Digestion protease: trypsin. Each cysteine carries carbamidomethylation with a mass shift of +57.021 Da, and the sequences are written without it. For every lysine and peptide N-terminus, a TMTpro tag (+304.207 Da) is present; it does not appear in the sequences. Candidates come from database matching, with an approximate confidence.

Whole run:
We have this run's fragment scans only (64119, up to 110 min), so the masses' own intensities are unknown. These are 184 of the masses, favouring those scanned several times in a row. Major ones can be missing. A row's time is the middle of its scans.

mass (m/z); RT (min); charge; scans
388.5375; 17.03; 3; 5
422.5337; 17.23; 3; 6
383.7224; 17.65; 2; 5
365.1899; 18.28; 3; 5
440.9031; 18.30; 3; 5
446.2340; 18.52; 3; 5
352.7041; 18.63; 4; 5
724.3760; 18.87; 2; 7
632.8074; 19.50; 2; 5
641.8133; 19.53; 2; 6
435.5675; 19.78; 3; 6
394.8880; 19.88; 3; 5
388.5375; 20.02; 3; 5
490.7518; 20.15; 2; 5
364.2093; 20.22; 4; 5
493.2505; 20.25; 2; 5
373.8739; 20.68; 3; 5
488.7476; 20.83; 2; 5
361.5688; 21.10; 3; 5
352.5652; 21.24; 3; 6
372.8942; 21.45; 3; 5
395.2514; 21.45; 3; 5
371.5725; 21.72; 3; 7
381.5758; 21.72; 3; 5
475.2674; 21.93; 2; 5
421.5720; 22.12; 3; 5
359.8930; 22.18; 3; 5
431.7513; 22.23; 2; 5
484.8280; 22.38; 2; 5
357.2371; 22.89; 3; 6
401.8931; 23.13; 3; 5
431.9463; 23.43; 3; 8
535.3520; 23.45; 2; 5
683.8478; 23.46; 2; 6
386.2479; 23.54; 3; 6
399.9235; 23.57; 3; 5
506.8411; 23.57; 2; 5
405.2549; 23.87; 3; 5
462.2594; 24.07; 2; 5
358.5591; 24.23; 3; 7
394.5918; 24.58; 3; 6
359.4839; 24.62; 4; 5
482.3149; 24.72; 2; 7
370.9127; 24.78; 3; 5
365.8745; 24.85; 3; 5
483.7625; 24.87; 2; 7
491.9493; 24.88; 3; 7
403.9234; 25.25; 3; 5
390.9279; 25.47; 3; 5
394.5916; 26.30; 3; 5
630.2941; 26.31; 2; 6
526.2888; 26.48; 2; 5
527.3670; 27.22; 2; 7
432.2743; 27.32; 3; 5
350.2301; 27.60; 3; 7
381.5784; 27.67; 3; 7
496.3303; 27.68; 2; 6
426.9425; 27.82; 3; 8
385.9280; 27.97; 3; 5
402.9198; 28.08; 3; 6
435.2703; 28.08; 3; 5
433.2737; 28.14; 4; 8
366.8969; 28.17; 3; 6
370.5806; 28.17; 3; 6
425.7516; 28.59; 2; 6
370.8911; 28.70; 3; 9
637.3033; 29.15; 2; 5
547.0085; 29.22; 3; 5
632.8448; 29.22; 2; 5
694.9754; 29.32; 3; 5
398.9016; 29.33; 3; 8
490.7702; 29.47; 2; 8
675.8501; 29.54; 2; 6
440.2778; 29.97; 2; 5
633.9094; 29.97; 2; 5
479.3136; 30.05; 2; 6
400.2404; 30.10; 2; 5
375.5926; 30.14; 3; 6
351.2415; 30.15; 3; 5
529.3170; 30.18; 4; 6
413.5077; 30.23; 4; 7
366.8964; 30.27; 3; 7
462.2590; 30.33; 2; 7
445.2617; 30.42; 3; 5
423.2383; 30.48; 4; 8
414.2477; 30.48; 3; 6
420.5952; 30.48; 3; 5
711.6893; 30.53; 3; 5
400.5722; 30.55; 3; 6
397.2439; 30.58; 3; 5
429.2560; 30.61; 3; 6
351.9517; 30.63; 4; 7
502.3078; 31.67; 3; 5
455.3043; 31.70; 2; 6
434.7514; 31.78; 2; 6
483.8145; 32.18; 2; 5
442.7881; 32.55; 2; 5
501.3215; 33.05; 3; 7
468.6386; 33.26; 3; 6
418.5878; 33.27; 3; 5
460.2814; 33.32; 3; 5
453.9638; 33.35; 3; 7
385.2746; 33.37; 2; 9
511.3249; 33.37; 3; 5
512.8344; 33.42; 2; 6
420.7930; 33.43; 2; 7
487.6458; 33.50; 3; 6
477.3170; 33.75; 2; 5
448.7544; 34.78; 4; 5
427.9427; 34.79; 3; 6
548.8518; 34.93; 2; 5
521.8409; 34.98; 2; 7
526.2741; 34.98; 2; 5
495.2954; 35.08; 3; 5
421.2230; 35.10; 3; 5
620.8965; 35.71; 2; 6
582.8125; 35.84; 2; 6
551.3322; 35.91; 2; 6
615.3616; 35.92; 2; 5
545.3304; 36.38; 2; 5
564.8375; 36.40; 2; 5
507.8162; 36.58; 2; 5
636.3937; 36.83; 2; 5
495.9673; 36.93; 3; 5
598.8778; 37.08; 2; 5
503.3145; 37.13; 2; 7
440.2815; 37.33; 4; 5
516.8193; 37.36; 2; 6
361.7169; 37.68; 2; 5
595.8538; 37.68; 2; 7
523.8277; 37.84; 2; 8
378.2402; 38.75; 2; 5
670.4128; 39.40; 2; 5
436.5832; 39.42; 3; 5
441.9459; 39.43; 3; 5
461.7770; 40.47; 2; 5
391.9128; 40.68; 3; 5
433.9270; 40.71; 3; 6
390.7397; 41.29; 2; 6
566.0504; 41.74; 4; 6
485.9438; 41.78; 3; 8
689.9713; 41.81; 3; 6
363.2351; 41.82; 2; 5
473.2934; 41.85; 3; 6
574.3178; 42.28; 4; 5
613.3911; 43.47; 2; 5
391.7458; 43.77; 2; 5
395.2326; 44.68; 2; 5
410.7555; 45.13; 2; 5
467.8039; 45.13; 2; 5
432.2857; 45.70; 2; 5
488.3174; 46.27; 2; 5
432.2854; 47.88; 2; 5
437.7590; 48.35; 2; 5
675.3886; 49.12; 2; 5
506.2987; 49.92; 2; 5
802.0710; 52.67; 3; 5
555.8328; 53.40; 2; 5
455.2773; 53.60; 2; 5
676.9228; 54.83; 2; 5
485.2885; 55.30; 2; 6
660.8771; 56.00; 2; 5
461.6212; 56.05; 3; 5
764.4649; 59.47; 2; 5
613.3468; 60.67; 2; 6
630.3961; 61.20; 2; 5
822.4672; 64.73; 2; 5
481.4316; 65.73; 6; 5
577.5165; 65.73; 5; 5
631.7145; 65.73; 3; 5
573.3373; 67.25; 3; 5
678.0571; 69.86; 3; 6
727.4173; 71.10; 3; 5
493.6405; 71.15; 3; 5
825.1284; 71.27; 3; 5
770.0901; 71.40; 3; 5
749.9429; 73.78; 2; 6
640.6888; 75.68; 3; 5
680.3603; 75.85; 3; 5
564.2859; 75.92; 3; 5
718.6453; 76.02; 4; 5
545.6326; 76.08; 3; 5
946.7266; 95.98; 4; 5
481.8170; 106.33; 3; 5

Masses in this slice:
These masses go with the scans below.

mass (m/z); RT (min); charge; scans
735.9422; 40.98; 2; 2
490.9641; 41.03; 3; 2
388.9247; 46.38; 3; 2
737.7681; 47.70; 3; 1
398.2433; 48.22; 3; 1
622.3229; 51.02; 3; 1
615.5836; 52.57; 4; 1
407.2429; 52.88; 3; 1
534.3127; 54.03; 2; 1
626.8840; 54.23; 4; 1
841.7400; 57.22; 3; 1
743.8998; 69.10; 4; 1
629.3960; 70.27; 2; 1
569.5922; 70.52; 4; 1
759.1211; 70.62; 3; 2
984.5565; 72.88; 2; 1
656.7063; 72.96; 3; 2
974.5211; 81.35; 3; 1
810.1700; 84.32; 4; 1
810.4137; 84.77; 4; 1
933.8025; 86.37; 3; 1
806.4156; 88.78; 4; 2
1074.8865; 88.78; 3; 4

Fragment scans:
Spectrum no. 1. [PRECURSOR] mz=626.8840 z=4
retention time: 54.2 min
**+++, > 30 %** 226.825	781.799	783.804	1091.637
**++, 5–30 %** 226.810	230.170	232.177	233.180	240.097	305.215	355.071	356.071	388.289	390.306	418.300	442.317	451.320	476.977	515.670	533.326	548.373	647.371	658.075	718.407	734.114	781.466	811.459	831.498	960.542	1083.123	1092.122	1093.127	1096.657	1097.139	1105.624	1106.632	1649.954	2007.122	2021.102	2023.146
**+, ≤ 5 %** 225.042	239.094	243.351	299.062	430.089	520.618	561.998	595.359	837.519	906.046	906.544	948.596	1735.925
Matched peaks: 451.320 [y1+]; 533.326 [b2+]; 442.317 [y2++]; 305.215 [cleaved tag]; 658.075 [y9+++]; 718.407 [b4+]; 418.300 [b1+]; 647.371 [b3+]; 831.498 [b5+]; 960.542 [b6+]; 811.459 [b9++]; 390.306 [a1+]; 515.670 [y5+++]; 837.519 [y6++]
Match: IDNALEKNDKK, 99%

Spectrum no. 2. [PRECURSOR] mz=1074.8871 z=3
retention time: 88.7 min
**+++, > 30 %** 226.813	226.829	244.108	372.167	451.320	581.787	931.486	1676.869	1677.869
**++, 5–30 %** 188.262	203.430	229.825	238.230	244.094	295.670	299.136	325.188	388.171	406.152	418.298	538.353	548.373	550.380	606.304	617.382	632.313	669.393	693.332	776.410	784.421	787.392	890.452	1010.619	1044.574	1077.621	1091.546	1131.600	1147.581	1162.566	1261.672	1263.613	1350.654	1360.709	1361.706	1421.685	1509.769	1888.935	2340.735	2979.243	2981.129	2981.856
Matched peaks: 931.486 [y5+]; 451.320 [y1+]; 538.353 [y2+]; 1131.600 [y7+]; 1162.566 [b9+]; 776.410 [b5+]; 669.393 [y3+]; 606.304 [b3+]; 1361.706 [y9+ iso1]; 784.421 [y4+]; 890.452 [b6+]; 1263.613 [b10+]; 1044.574 [y6+]; 1360.709 [y9+]; 1350.654 [b11+]; 1421.685 [b12+]; 244.094 [int AN[Deamidated]G]
Match: DAN[Deamidated]GINSNATSASLQLTQSIFDMSK, 95%

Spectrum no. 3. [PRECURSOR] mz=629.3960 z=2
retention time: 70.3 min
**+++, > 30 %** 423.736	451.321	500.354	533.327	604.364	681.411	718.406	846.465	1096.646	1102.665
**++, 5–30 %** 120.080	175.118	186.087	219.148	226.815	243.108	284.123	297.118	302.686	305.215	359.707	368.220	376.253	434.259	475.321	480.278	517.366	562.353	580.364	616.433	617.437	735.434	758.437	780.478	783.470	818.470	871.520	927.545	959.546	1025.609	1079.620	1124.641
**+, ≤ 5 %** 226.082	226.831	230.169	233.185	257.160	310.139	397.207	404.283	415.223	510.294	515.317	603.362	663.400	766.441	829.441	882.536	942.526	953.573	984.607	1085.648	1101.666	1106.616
Matched peaks: 500.354 [y4+]; 758.437 [b5+]; 475.321 [b2+]; 783.470 [y7+]; 376.253 [b1+]; 175.118 [y1+]; 871.520 [b6+]; 305.215 [cleaved tag]; 882.536 [y8+]; 257.160 [y2-NH3+]; 984.607 [b7+]; 766.441 [y7-NH3+]
Match: AVPADLLVR, 90%
Apparently also in the isolation window: EVANQLFVTEK (3+), giving 451.321 [y1+]; 533.327 [b2+]; 580.364 [y2+]; 604.364 [b3+]; 681.411 [y3+]; 718.406 [b4+]; 780.478 [y4+]; 846.465 [b5+]; 927.545 [y5+]; 959.546 [b6+]; 1106.616 [b7+]

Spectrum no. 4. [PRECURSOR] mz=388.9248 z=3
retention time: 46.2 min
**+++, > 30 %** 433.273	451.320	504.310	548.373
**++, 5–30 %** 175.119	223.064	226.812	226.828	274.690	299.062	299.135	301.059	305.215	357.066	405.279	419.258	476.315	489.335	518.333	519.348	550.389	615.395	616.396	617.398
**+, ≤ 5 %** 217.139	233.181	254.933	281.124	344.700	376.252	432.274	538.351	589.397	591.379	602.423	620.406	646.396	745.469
Matched peaks: no assignments
Match: none found

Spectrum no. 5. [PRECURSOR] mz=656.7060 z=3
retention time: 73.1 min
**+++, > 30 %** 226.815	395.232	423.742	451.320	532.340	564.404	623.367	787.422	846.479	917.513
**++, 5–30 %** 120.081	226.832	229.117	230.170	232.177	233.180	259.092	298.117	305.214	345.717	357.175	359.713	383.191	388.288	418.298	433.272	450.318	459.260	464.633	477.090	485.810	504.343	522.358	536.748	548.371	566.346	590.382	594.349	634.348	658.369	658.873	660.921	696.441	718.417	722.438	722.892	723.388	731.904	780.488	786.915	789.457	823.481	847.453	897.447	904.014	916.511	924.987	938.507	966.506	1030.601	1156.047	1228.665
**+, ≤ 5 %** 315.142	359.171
Matched peaks: 623.367 [y3+]; 451.320 [y1+]; 917.513 [b6+]; 532.340 [b2+]; 846.479 [b5+]; 718.417 [b3+]; 566.346 [y2+]; 789.457 [b4+]; 433.272 [b1+]; 722.438 [y4+]; 305.214 [cleaved tag]; 1030.601 [b7+]; 1228.665 [b9-H2O+]; 229.117 [int ID]; 938.507 [y6+]; 504.343 [a2+]; 357.175 [int GAID]; 823.481 [y5+]; 315.142 [int WAG]
Match: QVWAGAIDTVGDK, 99%

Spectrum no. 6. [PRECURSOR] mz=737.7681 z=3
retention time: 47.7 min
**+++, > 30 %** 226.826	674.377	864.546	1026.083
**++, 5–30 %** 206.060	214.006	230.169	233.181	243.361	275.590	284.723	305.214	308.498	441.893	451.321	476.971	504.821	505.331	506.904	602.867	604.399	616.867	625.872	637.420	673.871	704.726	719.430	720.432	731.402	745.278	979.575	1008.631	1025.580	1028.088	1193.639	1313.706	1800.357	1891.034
Matched peaks: 864.546 [y6+]; 674.377 [b7++]; 504.821 [b4++]; 451.321 [y1+]; 637.420 [y3+]; 616.867 [b6++]; 979.575 [y7+]; 305.214 [cleaved tag]; 1008.631 [b4+]; 731.402 [b9++]
Match: KVGDSHN[Deamidated]GGISVK, 99%

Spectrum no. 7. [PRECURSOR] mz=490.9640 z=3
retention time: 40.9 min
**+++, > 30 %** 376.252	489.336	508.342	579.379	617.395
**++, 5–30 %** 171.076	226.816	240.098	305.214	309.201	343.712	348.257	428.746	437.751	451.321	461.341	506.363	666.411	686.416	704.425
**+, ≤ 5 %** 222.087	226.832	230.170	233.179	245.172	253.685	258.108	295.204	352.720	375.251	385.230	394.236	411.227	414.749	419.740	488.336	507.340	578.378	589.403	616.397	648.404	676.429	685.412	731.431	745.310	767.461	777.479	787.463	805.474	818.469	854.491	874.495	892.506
Matched peaks: 489.336 [b2+]; 508.342 [y2+]; 376.252 [b1+]; 617.395 [b3+]; 579.379 [y3+]; 666.411 [y4+]; 686.416 [b4-H2O+]; 451.321 [y1+]; 704.425 [b4+]; 461.341 [a2+]; 305.214 [cleaved tag]; 348.257 [a1+]; 787.463 [b5-H2O+]; 589.403 [a3+]; 874.495 [b6-H2O+]; 854.491 [y6+]; 676.429 [a4+]; 805.474 [b5+]; 767.461 [y5+]; 648.404 [y4-H2O+]; 777.479 [a5+]; 892.506 [b6+]
Match: AIQSTSAGK, 99%

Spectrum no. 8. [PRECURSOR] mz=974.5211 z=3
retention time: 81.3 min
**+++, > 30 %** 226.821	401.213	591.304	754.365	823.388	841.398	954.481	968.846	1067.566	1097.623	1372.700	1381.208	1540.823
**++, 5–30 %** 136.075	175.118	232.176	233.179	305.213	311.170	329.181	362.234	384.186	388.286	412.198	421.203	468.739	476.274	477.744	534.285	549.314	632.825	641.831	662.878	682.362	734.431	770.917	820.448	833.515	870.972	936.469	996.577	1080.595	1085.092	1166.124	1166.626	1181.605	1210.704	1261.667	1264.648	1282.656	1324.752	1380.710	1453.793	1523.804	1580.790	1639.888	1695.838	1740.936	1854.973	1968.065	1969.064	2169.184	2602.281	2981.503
Matched peaks: 591.304 [b3+]; 841.398 [b5+]; 954.481 [b6+]; 1540.823 [y10+]; 401.213 [y3+]; 968.846 [parent-NH3+++]; 823.388 [b5-H2O+]; 1067.566 [b7+]; 754.365 [b4+]; 1097.623 [y6+]; 1324.752 [y8+]; 1854.973 [y13+]; 996.577 [y5+]; 1639.888 [y11+]; 833.515 [y4+]; 662.878 [y8++]; 1969.064 [y14+ iso1]; 1181.605 [b8+]; 936.469 [b6-H2O+]; 1740.936 [y12+]; 175.118 [y1+]; 1453.793 [y9+]; 1166.626 [y17++ iso1]; 1968.065 [y14+]; 1210.704 [y7+]; 770.917 [y10++]; 476.274 [b2+]; 820.448 [y11++]; 305.213 [cleaved tag]; 136.075 [imm. Y]; 1282.656 [b9+]; 362.234 [b1+]; 1080.595 [y6-NH3+]; 384.186 [y3-NH3+]; 870.972 [y12++]; 311.170 [int LNT-H2O]; 1166.124 [y17++]; 549.314 [y6++]; 1264.648 [b9-H2O+]; 329.181 [int LNT]; 1523.804 [y10-NH3+]
Match: GNDYSILNTVSENLTYKPER, 99%

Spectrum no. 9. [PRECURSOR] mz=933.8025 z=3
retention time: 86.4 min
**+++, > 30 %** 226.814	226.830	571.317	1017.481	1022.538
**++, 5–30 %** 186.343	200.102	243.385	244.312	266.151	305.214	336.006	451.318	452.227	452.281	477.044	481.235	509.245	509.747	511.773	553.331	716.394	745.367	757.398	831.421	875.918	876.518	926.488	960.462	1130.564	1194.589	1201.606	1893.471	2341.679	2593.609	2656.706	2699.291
Matched peaks: 1022.538 [y9+]; 1017.481 [b6+]; 571.317 [y5+]; 831.421 [b4+]; 511.773 [y9++]; 1201.606 [b8+]; 757.398 [y6+]; 1130.564 [b7+]; 960.462 [b5+]; 716.394 [b3+]; 553.331 [b2+]; 1194.589 [y11+]; 200.102 [int AQ]; 305.214 [cleaved tag]; 452.227 [int PPAW]; 452.281 [b1+]; 266.151 [int PPA]
Match: FTYDEGLAQLYGDPPAWPTPTR, 99%

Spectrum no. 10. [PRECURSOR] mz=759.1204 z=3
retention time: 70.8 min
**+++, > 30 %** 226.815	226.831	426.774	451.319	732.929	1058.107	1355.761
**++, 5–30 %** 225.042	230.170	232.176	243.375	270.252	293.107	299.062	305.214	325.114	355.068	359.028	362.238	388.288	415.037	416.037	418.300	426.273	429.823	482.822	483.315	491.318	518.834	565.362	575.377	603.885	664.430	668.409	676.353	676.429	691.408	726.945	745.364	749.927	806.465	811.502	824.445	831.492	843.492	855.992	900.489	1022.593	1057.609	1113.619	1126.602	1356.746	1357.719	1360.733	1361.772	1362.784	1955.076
Matched peaks: 451.319 [y1+]; 732.929 [b8++]; 426.774 [b2++]; 565.362 [y2+]; 806.465 [b9++]; 664.430 [y3+]; 305.214 [cleaved tag]; 518.834 [b4++]; 668.409 [b7++]; 483.315 [b3++]; 811.502 [y4+]; 1126.602 [y7+]; 575.377 [b5++]; 855.992 [b10++]; 603.885 [b6++]
Match: KDIALGEEFVNK, 99%

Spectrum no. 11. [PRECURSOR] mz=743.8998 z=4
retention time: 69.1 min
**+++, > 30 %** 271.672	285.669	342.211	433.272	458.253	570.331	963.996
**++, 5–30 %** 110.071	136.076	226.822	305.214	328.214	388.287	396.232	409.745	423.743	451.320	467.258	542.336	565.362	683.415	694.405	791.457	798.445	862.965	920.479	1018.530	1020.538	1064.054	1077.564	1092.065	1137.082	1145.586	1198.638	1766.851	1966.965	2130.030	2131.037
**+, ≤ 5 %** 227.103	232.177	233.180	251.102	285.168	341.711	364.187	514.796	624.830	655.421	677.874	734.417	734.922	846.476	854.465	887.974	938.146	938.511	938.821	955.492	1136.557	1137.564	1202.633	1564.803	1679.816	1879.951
Matched peaks: 285.669 [b2++]; 570.331 [b2+]; 433.272 [b1+]; 342.211 [b3++]; 458.253 [b5-H2O++]; 963.996 [y13++]; 1064.054 [y15++]; 110.071 [imm. H]; 791.457 [y4+]; 1145.586 [y16++]; 467.258 [b5++]; 423.743 [b4++]; 565.362 [y2+]; 862.965 [y11++]; 683.415 [b3+]; 542.336 [a2+]; 920.479 [y12++]; 396.232 [y4++]; 451.320 [y1+]; 1020.538 [y14++]; 694.405 [y3+]; 305.214 [cleaved tag]; 1198.638 [y7+]; 798.445 [y10++]; 136.076 [imm. Y]; 1137.082 [y16-NH3++]; 734.922 [y9++ iso1]; 514.796 [b6-H2O++]; 846.476 [b4+]; 734.417 [y9++]; 624.830 [b8++]; 655.421 [a3+]; 364.187 [int LYS]; 251.102 [int YS]; 677.874 [y8++]; 227.103 [int PE]; 955.492 [y13-NH3++]; 887.974 [b12++]
Match: QHLYSISDEQLRPYFPENK, 99%

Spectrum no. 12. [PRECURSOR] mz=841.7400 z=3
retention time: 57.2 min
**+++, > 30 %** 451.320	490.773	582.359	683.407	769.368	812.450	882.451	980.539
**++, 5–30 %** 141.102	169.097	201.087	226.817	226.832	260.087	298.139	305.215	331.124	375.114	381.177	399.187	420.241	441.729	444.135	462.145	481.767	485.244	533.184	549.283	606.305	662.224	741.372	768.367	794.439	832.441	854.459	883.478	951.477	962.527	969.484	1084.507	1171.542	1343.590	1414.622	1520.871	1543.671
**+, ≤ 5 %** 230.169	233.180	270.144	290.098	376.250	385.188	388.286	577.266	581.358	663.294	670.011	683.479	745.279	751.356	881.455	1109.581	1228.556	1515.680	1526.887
Matched peaks: 769.368 [b4+]; 980.539 [y6+]; 882.451 [b5+]; 451.320 [y1+]; 683.407 [y3+]; 582.359 [y2+]; 490.773 [y6++]; 812.450 [y4+]; 1084.507 [b7+]; 298.139 [int AEP]; 1543.671 [b12+]; 606.305 [b3+]; 1343.590 [b10+]; 169.097 [int PA]; 969.484 [b6+]; 420.241 [b1+]; 741.372 [a4+]; 481.767 [y6-H2O++]; 399.187 [int PAET]; 854.459 [a5+]; 260.087 [int DSG]; 1414.622 [b11+]; 549.283 [b2+]; 141.102 [int PA-CO]; 375.114 [int DSGD]; 794.439 [y4-H2O+]; 1171.542 [b8+]; 951.477 [b6-H2O+]; 201.087 [int AE]; 305.215 [cleaved tag]; 962.527 [y6-H2O+]; 331.124 [int SGDA]; 290.098 [int SDS]; 1515.680 [a12+]; 751.356 [b4-H2O+]; 1228.556 [b9+]; 1109.581 [y7+]
Match: DEGYISDSGDAEPAETMK, 99%

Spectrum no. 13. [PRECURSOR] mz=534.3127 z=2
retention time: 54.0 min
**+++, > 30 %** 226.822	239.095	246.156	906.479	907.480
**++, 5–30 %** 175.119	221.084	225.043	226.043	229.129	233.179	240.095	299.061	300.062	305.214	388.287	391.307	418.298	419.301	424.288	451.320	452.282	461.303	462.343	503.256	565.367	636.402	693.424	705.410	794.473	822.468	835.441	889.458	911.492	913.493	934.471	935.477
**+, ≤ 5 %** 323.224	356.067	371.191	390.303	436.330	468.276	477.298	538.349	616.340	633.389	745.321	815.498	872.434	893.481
Matched peaks: 246.156 [y2+]; 175.119 [y1+]; 305.214 [cleaved tag]; 565.367 [b2+]; 822.468 [b5+]; 693.424 [b4+]; 452.282 [b1+]; 794.473 [a5+]; 229.129 [y2-NH3+]; 636.402 [b3+]; 424.288 [a1+]; 503.256 [y5+]; 616.340 [y6+]
Match: FLAGEAR, 99%

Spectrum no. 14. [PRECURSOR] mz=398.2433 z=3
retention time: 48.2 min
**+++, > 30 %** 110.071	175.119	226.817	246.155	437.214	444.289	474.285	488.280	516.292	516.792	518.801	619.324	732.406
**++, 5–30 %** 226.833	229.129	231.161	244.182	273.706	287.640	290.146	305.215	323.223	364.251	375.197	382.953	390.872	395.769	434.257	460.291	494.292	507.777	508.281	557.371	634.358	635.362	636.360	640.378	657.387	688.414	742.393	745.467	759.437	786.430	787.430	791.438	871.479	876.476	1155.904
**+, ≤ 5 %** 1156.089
Matched peaks: 246.155 [y2+]; 175.119 [y1+]; 732.406 [y6+]; 474.285 [b5++]; 488.280 [y4+]; 619.324 [y5+]; 557.371 [b2-NH3+]; 375.197 [y3+]; 305.215 [cleaved tag]; 231.161 [b1++]; 229.129 [y2-NH3+]; 688.414 [b3-NH3+]
Match: RLMLEAR, 98%

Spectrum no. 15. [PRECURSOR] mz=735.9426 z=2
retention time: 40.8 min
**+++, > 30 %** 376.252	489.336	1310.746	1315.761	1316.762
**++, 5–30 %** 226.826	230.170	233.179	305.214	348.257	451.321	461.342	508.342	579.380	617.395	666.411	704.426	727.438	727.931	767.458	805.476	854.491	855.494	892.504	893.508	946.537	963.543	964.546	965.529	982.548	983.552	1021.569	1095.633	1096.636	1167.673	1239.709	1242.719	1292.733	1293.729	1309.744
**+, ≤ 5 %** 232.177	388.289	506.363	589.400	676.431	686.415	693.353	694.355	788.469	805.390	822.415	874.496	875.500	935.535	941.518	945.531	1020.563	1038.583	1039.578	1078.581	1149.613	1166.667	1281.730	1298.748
Same neutral mass as scan 7, at another charge and at about the same time. Recurring here: that scan's b5+, b6+, y1+, y2+, y3+, y4+, y5+ and y6+.
Matched peaks: 376.252 [b1+]; 489.336 [b2+]; 508.342 [y2+]; 617.395 [b3+]; 854.491 [y6+]; 666.411 [y4+]; 305.214 [cleaved tag]; 579.380 [y3+]; 964.546 [y7-H2O+]; 767.458 [y5+]; 451.321 [y1+]; 348.257 [a1+]; 704.426 [b4+]; 982.548 [y7+]; 1095.633 [y8+]; 965.529 [y7-NH3+]; 805.476 [b5+]; 892.504 [b6+]; 963.543 [b7+]; 461.342 [a2+]; 1020.563 [b8+]; 945.531 [b7-H2O+]; 589.400 [a3+]; 874.496 [b6-H2O+]; 676.431 [a4+]; 686.415 [b4-H2O+]
Match: AIQSTSAGK, 99%

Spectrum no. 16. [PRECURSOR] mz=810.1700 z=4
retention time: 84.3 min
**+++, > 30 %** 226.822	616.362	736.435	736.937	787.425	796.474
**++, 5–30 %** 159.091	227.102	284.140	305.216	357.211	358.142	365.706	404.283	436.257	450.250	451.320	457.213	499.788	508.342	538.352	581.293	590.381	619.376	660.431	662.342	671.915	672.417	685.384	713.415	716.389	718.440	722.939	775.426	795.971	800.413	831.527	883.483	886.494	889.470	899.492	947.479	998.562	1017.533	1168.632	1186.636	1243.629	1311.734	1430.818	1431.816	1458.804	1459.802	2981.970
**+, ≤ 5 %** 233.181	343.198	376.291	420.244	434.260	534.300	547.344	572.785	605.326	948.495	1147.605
Matched peaks: 775.426 [b5+]; 662.342 [b4+]; 451.320 [y1+]; 538.352 [y2+]; 947.479 [y5+]; 800.413 [y4+]; 883.483 [y5-CH4SO+]; 889.470 [b6+]; 685.384 [y3+]; 305.216 [cleaved tag]; 605.326 [b3+]; 1147.605 [y7+]; 420.244 [b1+]; 343.198 [y3++]
Match: DANGINSNATSASLQLTQSIFDM[Oxidation]SK, 90%

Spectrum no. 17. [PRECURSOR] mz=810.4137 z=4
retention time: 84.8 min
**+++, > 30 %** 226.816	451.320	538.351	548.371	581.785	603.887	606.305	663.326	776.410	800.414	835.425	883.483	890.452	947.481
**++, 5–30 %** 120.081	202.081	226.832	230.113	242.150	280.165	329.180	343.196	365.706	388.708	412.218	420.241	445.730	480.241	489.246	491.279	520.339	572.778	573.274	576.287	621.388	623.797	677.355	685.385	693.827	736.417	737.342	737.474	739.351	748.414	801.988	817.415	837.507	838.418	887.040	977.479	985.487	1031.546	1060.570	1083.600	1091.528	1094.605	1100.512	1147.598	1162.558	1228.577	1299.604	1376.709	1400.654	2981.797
Relative to scan 16, this peptide measures about 0.97 Da heavier. Recurring here: scan 16's b1+, y1+, y2+, y3+, y3++, y4+, y5+ and y7+. Shifted by that mass: that scan's b3+ to 606.305, b4+ to 663.326, b5+ to 776.410, b6+ to 890.452.
Matched peaks: 776.410 [b5+]; 663.326 [b4+]; 947.481 [y5+]; 538.351 [y2+]; 451.320 [y1+]; 883.483 [y5-CH4SO+]; 890.452 [b6+]; 800.414 [y4+]; 606.305 [b3+]; 685.385 [y3+]; 736.417 [y4-CH4SO+]; 1147.598 [y7+]; 748.414 [a5+]; 491.279 [b2+]; 621.388 [y3-CH4SO+]; 420.241 [b1+]; 1162.558 [b9+]; 977.479 [b7+]; 242.150 [int LQ]; 1376.709 [y9+]; 1091.528 [b8+]; 329.180 [int SLQ]; 120.081 [imm. F]; 343.196 [y3++]; 1060.570 [y6+]; 230.113 [int TQ]; 202.081 [int NS]; 1083.600 [y7-CH4SO+]; 520.339 [y2-H2O+]
Match: DAN[Deamidated]GINSNATSASLQLTQSIFDM[Oxidation]SK, 99%

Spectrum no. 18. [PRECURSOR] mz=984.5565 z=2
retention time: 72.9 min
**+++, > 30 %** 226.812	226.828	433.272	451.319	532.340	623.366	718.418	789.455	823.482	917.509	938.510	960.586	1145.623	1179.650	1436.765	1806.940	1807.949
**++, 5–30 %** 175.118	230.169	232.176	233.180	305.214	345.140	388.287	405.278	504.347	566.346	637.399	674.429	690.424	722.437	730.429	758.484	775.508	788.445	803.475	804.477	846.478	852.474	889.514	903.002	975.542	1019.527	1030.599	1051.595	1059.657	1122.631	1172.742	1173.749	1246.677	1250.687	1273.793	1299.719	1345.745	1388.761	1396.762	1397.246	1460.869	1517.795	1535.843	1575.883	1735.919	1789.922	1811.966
The same neutral mass as scan 5, at another charge and at about the same time. Shared peaks include that scan's b6+, b7+, y1+, y2+, y3+, y4+, y5+ and y6+.
Matched peaks: 433.272 [b1+]; 532.340 [b2+]; 451.319 [y1+]; 623.366 [y3+]; 718.418 [b3+]; 789.455 [b4+]; 823.482 [y5+]; 1179.650 [y9+]; 917.509 [b6+]; 1436.765 [y11+]; 938.510 [y6+]; 1145.623 [b8+]; 846.478 [b5+]; 1250.687 [y10+]; 1030.599 [b7+]; 722.437 [y4+]; 504.347 [a2+]; 305.214 [cleaved tag]; 1051.595 [y7+]; 975.542 [parent-H2O++]; 1246.677 [b9+]; 1535.843 [y12+]; 1517.795 [b12+]; 690.424 [a3+]; 1122.631 [y8+]; 405.278 [a1+]; 566.346 [y2+]; 1345.745 [b10+]; 889.514 [a6+]
Match: QVWAGAIDTVGDK, 99%
Apparently also in the isolation window: TTPSIIAYTQDGETLVGQPAKR (3+), giving 175.118 [y1+]; 775.508 [y4+]; 804.477 [b5+]; 960.586 [y6+]; 1059.657 [y7+]; 1172.742 [y8+]; 1273.793 [y9+]

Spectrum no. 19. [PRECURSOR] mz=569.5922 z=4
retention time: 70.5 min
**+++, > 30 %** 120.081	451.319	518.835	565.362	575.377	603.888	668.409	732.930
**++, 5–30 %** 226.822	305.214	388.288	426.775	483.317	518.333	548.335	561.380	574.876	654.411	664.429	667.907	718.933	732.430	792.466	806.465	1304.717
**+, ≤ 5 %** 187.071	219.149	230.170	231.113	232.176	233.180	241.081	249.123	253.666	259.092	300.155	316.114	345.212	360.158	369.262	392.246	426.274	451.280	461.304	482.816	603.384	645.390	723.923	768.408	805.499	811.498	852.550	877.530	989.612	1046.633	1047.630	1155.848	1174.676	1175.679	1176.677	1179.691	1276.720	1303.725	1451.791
Same neutral mass as scan 10, at another charge and at about the same time. Shared peaks include scan 10's b6++, b7++, b8++, b9++, y1+, y2+, y3+ and y4+.
Matched peaks: 732.930 [b8++]; 565.362 [y2+]; 668.409 [b7++]; 518.835 [b4++]; 575.377 [b5++]; 120.081 [imm. F]; 603.888 [b6++]; 451.319 [y1+]; 426.775 [b2++]; 483.317 [b3++]; 664.429 [y3+]; 806.465 [b9++]; 548.335 [y2-NH3+]; 305.214 [cleaved tag]; 187.071 [int GE]; 723.923 [b8-H2O++]; 811.498 [y4+]; 316.114 [int GEE]; 852.550 [b2+]; 300.155 [int DIA]; 241.081 [int EE-H2O]; 259.092 [int EE]; 369.262 [b1++]
Match: KDIALGEEFVNK, 99%

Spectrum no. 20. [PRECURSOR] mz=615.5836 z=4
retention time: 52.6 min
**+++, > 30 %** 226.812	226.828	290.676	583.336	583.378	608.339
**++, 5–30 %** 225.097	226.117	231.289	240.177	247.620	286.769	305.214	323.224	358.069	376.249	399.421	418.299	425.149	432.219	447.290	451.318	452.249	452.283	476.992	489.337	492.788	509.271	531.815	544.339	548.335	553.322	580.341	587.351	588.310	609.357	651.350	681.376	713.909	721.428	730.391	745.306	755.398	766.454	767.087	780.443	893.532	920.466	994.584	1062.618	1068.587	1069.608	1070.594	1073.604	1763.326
Matched peaks: 608.339 [b3+]; 509.271 [b2+]; 893.532 [y7+]; 681.376 [y5+]; 755.398 [y12++]; 780.443 [y6+]; 580.341 [a3+]; 994.584 [y8+]; 553.322 [y4+]; 305.214 [cleaved tag]; 452.249 [b1+]; 544.339 [b3-CH4SO+]; 721.428 [b4+]
Match: M[Oxidation]GVITQYQSHTLVQHIQR, 99%

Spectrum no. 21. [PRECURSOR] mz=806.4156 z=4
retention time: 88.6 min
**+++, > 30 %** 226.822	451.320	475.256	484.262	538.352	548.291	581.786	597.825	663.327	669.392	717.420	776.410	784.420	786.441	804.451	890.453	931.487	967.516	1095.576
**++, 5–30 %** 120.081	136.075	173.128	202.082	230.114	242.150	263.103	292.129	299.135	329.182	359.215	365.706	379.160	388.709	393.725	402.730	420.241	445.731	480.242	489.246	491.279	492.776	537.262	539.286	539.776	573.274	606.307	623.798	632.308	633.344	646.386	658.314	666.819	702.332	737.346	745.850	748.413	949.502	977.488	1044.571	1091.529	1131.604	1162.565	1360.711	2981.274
Same neutral mass as scan 2, in a different charge state and at about the same time. Recurring here: that scan's y1+, y2+, y3+, y4+, y5+, y6+, y7+ and y9+.
Matched peaks: 538.352 [y2+]; 776.410 [b5+]; 663.327 [b4+]; 451.320 [y1+]; 931.487 [y5+]; 784.420 [y4+]; 669.392 [y3+]; 890.453 [b6+]; 606.307 [b3+]; 420.241 [b1+]; 1131.604 [y7+]; 1091.529 [b8+]; 491.279 [b2+]; 977.488 [b7+]; 1162.565 [b9+]; 120.081 [imm. F]; 1044.571 [y6+]; 329.182 [int SLQ]; 748.413 [a5+]; 1360.711 [y9+]
Match: DAN[Deamidated]GINSNATSASLQLTQSIFDMSK, 99%

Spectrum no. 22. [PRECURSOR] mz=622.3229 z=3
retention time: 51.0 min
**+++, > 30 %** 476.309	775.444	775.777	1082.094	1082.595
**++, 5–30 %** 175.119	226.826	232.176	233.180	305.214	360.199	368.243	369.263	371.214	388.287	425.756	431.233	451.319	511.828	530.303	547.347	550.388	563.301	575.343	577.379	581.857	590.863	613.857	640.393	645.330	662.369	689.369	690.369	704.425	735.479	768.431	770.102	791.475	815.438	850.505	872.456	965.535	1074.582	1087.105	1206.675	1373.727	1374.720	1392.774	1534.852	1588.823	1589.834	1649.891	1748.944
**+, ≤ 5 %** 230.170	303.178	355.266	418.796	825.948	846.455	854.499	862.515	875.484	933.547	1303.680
Matched peaks: 563.301 [b2+]; 872.456 [y9+]; 662.369 [b3+]; 645.330 [y6+]; 175.119 [y1+]; 530.303 [y5+]; 305.214 [cleaved tag]; 431.233 [y4+]; 815.438 [y8+]; 360.199 [y3+]; 846.455 [b5-H2O+]; 303.178 [y2+]
Match: Q[Deamidated]EVTTEGGLDVAGQR, 98%

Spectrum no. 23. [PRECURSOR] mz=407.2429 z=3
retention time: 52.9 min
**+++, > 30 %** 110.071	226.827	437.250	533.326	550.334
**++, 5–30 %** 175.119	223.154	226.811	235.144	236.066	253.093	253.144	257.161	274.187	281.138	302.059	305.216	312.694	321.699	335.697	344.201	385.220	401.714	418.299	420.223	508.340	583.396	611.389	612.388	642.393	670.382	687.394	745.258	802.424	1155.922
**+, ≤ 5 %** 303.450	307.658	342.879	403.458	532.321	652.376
Matched peaks: 533.326 [b2+]; 437.250 [y3+]; 550.334 [y4+]; 110.071 [imm. H]; 175.119 [y1+]; 687.394 [y5+]; 335.697 [b3++]; 802.424 [y6+]; 670.382 [b3+]; 418.299 [b1+]; 305.216 [cleaved tag]; 344.201 [y5++]; 642.393 [a3+]; 420.223 [y3-NH3+]; 257.161 [y2-NH3+]; 274.187 [y2+]; 253.093 [int DH]; 401.714 [y6++]; 532.321 [y4-H2O+]; 652.376 [b3-H2O+]
Match: LDHIYVR, 99%

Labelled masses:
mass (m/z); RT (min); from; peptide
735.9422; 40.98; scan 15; AIQSTSAGK
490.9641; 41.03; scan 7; AIQSTSAGK
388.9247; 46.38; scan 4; unknown
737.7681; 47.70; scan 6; KVGDSHN[Deamidated]GGISVK
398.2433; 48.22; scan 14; RLMLEAR
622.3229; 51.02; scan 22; Q[Deamidated]EVTTEGGLDVAGQR
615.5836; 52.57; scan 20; M[Oxidation]GVITQYQSHTLVQHIQR
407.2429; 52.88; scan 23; LDHIYVR
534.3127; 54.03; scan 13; FLAGEAR
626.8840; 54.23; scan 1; IDNALEKNDKK
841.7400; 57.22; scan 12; DEGYISDSGDAEPAETMK
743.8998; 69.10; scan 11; QHLYSISDEQLRPYFPENK
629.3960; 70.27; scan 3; AVPADLLVR
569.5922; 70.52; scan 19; KDIALGEEFVNK
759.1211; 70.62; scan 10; KDIALGEEFVNK
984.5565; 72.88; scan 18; QVWAGAIDTVGDK
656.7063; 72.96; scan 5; QVWAGAIDTVGDK
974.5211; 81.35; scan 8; GNDYSILNTVSENLTYKPER
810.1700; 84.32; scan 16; DANGINSNATSASLQLTQSIFDM[Oxidation]SK
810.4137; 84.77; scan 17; DAN[Deamidated]GINSNATSASLQLTQSIFDM[Oxidation]SK
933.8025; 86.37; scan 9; FTYDEGLAQLYGDPPAWPTPTR
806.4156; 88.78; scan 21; DAN[Deamidated]GINSNATSASLQLTQSIFDMSK
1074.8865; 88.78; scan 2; DAN[Deamidated]GINSNATSASLQLTQSIFDMSK